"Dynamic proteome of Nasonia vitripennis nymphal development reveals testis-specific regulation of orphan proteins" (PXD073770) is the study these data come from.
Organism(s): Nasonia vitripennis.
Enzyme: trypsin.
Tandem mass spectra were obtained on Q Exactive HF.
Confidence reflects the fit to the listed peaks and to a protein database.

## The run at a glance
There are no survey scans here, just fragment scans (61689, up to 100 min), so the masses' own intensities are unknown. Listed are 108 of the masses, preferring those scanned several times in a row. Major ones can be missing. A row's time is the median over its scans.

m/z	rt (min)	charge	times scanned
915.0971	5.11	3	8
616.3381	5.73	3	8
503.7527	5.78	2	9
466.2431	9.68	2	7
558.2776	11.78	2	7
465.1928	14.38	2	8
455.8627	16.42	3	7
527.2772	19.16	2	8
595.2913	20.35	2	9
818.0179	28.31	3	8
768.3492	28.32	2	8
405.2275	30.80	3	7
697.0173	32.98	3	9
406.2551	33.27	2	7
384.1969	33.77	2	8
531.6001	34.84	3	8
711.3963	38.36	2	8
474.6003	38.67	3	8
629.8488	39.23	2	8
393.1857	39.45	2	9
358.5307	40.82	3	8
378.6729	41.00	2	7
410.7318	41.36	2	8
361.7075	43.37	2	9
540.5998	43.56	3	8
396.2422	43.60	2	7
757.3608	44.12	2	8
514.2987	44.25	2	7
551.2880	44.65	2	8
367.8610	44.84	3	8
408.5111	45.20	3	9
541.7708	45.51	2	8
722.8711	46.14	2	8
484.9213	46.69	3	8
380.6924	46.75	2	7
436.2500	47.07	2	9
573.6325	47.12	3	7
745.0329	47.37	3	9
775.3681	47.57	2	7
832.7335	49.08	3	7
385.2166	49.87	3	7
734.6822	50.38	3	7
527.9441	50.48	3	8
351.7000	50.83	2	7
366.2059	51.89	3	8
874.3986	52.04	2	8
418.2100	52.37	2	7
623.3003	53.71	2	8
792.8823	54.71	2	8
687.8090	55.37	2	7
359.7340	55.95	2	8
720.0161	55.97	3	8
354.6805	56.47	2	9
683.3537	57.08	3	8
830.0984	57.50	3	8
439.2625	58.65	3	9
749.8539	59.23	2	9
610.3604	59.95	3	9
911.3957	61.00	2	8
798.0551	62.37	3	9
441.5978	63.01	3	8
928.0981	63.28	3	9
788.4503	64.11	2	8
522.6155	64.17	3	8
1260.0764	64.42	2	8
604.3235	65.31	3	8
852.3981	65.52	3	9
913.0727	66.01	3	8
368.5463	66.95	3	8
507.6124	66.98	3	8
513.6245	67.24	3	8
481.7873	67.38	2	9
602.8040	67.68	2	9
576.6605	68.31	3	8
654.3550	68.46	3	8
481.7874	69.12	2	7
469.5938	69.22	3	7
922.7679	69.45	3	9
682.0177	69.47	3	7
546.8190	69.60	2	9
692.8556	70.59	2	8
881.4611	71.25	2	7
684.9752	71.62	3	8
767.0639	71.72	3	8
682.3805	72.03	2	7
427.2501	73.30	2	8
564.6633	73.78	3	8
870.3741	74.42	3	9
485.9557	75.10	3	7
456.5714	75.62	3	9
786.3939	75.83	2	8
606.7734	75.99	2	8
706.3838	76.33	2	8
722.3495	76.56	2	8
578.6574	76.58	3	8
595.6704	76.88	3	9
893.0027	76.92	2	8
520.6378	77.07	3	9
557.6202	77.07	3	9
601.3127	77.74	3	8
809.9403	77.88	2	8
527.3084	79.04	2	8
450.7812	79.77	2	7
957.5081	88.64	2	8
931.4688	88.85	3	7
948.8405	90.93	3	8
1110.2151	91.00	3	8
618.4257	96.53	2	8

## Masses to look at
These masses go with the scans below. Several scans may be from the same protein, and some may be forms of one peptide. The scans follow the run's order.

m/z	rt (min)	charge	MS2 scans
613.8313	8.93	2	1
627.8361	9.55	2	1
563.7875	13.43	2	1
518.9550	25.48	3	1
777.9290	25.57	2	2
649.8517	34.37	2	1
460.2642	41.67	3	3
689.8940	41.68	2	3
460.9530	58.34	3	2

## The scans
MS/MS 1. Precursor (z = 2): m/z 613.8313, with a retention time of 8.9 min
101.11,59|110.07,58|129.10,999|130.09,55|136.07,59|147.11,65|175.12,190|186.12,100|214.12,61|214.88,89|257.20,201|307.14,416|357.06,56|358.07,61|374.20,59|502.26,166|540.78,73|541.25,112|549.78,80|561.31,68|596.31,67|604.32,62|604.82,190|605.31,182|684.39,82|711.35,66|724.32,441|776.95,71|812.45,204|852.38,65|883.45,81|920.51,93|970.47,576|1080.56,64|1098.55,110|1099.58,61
Top hit: KKSATAVAYC(+57.02)K, confident
Explained peaks:
147.11	y1 +K
307.14	y2 +C(+57.02)
541.25	y4 +AY
711.35	y6 +AV
970.47	y9 +SAT
1098.55	y10 +K
549.78	y10^2
257.20	b2 +KK
920.51	b9
1080.56	b10 +C(+57.02)
540.78	b10^2
129.10	y1-H2O
130.09	y1-NH3
101.11	a1
604.82	p-H2O^2
605.31	p-NH3^2
136.07	imm Y

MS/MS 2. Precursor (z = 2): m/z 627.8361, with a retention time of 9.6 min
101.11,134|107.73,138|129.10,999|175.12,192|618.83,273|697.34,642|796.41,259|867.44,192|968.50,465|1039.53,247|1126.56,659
Top hit: KSATAVAYC(+57.02)KR, confident
Explained peaks:
175.12	y1 +R
697.34	y5
796.41	y6 +V
867.44	y7 +A
968.50	y8 +T
1039.53	y9 +A
1126.56	y10 +S
101.11	a1
618.83	p-H2O^2

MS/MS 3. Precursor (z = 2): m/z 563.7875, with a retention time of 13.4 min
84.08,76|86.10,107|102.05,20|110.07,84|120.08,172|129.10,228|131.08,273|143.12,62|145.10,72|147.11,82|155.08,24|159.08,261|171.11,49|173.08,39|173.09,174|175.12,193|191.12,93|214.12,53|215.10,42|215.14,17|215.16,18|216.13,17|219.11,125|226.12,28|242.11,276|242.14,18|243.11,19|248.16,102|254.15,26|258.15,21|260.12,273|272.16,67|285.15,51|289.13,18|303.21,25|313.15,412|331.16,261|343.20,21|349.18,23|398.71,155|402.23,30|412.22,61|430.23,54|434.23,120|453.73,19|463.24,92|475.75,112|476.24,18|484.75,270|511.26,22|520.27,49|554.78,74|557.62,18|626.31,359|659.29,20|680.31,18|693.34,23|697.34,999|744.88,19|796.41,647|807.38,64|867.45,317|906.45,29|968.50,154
Against scan 2, this peptide measures about 128.10 Da lighter. Recurring here: scan 2's y1, y5, y6, y7 and y8.
Top hit: SATAVAYC(+57.02)KR, confident
Explained peaks:
175.12	y1 +R
303.21	y2 +K
463.24	y3 +C(+57.02)
626.31	y4 +Y
697.34	y5 +A
349.18	y5^2
796.41	y6 +V
398.71	y6^2
867.45	y7 +A
434.23	y7^2
968.50	y8 +T
484.75	y8^2
520.27	y9^2 +A
159.08	b2 +SA
260.12	b3 +T
331.16	b4 +A
430.23	b5 +V
475.75	y8-H2O^2
476.24	y8-NH3^2
511.26	y9-H2O^2
242.11	b3-H2O
313.15	b4-H2O
412.22	b5-H2O
131.08	a2
402.23	a5
554.78	p-H2O^2
143.12	internal AV-CO
145.10	internal AT-CO
155.08	internal AT-H2O
171.11	internal AV
173.09	internal AT
254.15	internal TAV-H2O
272.16	internal TAV
289.13	internal C(+57.02)K
343.20	internal ATAV
84.08	imm K-NH3

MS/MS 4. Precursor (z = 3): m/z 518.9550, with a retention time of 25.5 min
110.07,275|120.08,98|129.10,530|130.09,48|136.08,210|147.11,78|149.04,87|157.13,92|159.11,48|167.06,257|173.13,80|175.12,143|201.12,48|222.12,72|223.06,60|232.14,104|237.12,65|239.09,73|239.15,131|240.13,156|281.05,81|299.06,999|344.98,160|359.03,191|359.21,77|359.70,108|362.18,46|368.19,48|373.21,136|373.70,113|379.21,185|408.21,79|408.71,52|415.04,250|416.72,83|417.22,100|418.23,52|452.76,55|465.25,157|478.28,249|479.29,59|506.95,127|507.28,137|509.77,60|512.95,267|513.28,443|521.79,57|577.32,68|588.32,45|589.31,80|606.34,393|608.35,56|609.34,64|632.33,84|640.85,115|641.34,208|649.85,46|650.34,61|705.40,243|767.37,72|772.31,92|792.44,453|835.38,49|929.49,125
Top hit: QKQQIHSVQVFGR, confident
Explained peaks:
175.12	y1 +R
232.14	y2 +G
379.21	y3 +F
478.28	y4 +V
606.34	y5 +Q
705.40	y6 +V
792.44	y7 +S
929.49	y8 +H
465.25	y8^2
521.79	y9^2 +I
649.85	y11^2 +QQ
513.28	b4
362.18	y3-NH3
589.31	y5-NH3
640.85	y11-H2O^2
641.34	y11-NH3^2
239.15	b2-H2O
240.13	b2-NH3
120.08	b2-H2O^2
368.19	b3-NH3
608.35	b5-H2O
373.21	b6-H2O^2
373.70	b6-NH3^2
416.72	b7-H2O^2
417.22	b7-NH3^2
512.95	p-H2O^3
110.07	imm H

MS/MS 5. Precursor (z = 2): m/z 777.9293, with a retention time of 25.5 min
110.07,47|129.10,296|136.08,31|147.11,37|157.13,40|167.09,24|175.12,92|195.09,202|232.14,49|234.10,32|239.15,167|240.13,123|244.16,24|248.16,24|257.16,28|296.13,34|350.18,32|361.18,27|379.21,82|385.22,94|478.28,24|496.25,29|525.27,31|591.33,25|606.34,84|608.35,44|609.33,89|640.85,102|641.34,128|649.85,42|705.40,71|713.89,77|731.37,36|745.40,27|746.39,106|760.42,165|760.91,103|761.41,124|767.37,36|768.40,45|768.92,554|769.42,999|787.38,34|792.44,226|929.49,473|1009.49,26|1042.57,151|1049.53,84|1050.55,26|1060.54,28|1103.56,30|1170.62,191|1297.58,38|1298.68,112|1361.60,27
Same neutral mass as scan 4, at another charge and at about the same time. Recurring here: scan 4's y2, y3, y4, y5, y6, y7, y8 and y11^2.
Top hit: QKQQIHSVQVFGR, confident
Explained peaks:
175.12	y1 +R
232.14	y2 +G
379.21	y3 +F
478.28	y4 +V
606.34	y5 +Q
705.40	y6 +V
792.44	y7 +S
929.49	y8 +H
1042.57	y9 +I
1170.62	y10 +Q
1298.68	y11 +Q
649.85	y11^2
713.89	y12^2 +K
257.16	b2 +QK
385.22	b3 +Q
640.85	y11-H2O^2
641.34	y11-NH3^2
239.15	b2-H2O
240.13	b2-NH3
496.25	b4-NH3
608.35	b5-H2O
609.33	b5-NH3
746.39	b6-NH3
1060.54	b9-NH3
768.92	p-H2O^2
769.42	p-NH3^2
110.07	imm H

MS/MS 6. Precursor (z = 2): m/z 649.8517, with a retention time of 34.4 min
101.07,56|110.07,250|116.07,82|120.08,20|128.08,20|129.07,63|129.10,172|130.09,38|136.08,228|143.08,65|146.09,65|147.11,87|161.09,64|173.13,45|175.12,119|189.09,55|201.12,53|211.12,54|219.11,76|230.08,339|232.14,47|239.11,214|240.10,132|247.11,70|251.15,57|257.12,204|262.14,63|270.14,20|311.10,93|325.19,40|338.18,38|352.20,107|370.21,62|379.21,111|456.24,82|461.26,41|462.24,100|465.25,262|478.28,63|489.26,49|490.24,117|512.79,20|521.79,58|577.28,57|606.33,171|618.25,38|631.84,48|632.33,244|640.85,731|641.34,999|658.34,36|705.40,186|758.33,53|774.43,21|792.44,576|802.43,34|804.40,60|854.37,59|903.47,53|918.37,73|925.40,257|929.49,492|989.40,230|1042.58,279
Against scan 4, the neutral mass is about 256.15 Da lighter. The peaks in common include scan 4's y3, y4, y5, y6, y7, y8, y8^2 and y9^2. Moved by the same mass: scan 4's b4 to 257.12 (b2 here).
Top hit: QQIHSVQVFGR, confident
Explained peaks:
175.12	y1 +R
232.14	y2 +G
379.21	y3 +F
478.28	y4 +V
606.33	y5 +Q
705.40	y6 +V
792.44	y7 +S
929.49	y8 +H
465.25	y8^2
1042.58	y9 +I
521.79	y9^2
257.12	b2 +QQ
370.21	b3 +I
461.26	y4-NH3
774.43	y7-H2O
456.24	y8-H2O^2
512.79	y9-H2O^2
239.11	b2-H2O
240.10	b2-NH3
352.20	b3-H2O
489.26	b4-H2O
490.24	b4-NH3
338.18	b6-H2O^2
804.40	b7-NH3
903.47	b8-NH3
101.07	a1
640.85	p-H2O^2
641.34	p-NH3^2
251.15	internal IH
110.07	imm H
120.08	imm F

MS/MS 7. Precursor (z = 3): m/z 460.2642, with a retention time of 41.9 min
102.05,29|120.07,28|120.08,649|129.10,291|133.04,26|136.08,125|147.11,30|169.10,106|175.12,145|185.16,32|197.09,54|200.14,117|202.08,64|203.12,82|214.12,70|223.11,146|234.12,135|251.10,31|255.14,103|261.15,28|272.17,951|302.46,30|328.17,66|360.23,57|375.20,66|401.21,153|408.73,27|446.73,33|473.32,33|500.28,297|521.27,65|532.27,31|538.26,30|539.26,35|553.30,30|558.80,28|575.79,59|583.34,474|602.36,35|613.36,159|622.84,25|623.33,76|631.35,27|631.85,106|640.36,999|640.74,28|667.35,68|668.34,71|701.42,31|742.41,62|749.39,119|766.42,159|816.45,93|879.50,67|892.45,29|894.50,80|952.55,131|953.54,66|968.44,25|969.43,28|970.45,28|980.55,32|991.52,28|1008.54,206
Top hit: VNGRPLELVEPR, confident
Explained peaks:
175.12	y1 +R
272.17	y2 +P
401.21	y3 +E
500.28	y4 +V
613.36	y5 +L
742.41	y6 +E
583.34	y10^2
640.36	y11^2 +N
214.12	b2 +VN
766.42	b7
879.50	b8 +L
255.14	y2-NH3
631.85	y11-NH3^2
197.09	b2-NH3
749.39	b7-NH3
375.20	b7-NH3^2
328.17	internal NGR
102.05	imm E

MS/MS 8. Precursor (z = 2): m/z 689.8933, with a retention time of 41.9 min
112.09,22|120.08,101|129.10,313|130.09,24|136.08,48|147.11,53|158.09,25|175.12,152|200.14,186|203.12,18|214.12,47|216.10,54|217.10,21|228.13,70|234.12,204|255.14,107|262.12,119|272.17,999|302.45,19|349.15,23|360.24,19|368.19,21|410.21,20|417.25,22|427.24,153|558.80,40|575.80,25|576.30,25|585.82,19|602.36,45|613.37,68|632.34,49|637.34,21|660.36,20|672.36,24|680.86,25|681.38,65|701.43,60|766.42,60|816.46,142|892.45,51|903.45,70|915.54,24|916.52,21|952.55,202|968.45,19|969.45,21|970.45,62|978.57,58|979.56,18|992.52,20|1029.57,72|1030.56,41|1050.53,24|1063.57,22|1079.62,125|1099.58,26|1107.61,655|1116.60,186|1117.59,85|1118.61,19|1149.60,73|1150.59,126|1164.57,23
Same neutral mass as scan 7, at another charge and at about the same time. Shared peaks include that scan's b2, b7, y1, y2 and y5.
Top hit: VNGRPLELVEPR, confident
Explained peaks:
175.12	y1 +R
272.17	y2 +P
613.37	y5 +LVE
952.55	y8 +PLE
214.12	b2 +VN
427.24	b4 +GR
766.42	b7 +PLE
978.57	b9 +LV
1107.61	b10 +E
158.09	y1-NH3
255.14	y2-NH3
410.21	b4-NH3
1079.62	a10
681.38	p-NH3^2
112.09	imm R-NH3
Likely co-fragmented peptide: NFSNVDVELGKR/2 at m/z 689.36, with b2 262.12, b3 349.15, y3 360.24, y5 602.36, y6 701.43, y7 816.46, y9 1029.57, y10 1116.60

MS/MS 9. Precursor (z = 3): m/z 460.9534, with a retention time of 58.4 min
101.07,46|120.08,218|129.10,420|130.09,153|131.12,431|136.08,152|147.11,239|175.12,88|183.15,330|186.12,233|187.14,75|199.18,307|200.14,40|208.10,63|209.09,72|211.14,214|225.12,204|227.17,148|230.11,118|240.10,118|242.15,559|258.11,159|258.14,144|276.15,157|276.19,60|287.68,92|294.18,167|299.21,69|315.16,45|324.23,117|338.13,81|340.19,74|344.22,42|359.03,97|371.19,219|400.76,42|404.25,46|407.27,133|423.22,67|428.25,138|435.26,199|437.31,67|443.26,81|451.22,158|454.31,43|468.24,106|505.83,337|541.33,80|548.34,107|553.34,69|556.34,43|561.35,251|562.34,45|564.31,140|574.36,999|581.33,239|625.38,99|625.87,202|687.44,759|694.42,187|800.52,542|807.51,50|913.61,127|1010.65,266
Top hit: LQEPILLLGKEK, confident
Explained peaks:
147.11	y1 +K
276.15	y2 +E
404.25	y3 +K
574.36	y5 +LG
287.68	y5^2
687.44	y6 +L
344.22	y6^2
800.52	y7 +L
400.76	y7^2
913.61	y8 +I
1010.65	y9 +P
505.83	y9^2
242.15	b2 +LQ
371.19	b3 +E
468.24	b4 +P
581.33	b5 +I
129.10	y1-H2O
130.09	y1-NH3
443.26	y4-H2O
556.34	y5-H2O
561.35	y10-H2O^2
625.38	y11-H2O^2
625.87	y11-NH3^2
225.12	b2-NH3
451.22	b4-NH3
564.31	b5-NH3
553.34	a5
183.15	internal PI-CO
186.12	internal GK
199.18	internal IL-CO
211.14	internal PI
227.17	internal IL
230.11	internal QE-CO
240.10	internal QE-H2O
258.11	internal QE
299.21	internal LGK
315.16	internal GKE
324.23	internal PIL
340.19	internal EPI
428.25	internal LGKE
437.31	internal PILL
101.07	imm Q

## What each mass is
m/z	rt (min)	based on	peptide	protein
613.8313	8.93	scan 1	KKSATAVAYC(+57.02)K	Small ribosomal subunit protein uS9 (A0A7M7GEU6)
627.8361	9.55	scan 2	KSATAVAYC(+57.02)KR	Small ribosomal subunit protein uS9 (A0A7M7GEU6)
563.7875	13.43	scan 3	SATAVAYC(+57.02)KR	Small ribosomal subunit protein uS9 (A0A7M7GEU6)
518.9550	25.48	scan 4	QKQQIHSVQVFGR	Small ribosomal subunit protein uS9 (A0A7M7GEU6)
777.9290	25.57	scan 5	QKQQIHSVQVFGR	Small ribosomal subunit protein uS9 (A0A7M7GEU6)
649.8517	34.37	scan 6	QQIHSVQVFGR	Small ribosomal subunit protein uS9 (A0A7M7GEU6)
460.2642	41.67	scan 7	VNGRPLELVEPR	Small ribosomal subunit protein uS9 (A0A7M7GEU6)
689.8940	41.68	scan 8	VNGRPLELVEPR	Small ribosomal subunit protein uS9 (A0A7M7GEU6)
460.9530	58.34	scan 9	LQEPILLLGKEK	Small ribosomal subunit protein uS9 (A0A7M7GEU6)

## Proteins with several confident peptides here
- Scans 1, 2, 3, 4, 5, 6, 7, 8 and 9: 7 peptides of Small ribosomal subunit protein uS9 (100680414, A0A7M7GEU6). These scans cover residues 5-29, 36-47 and 53-64 of its 148 residues.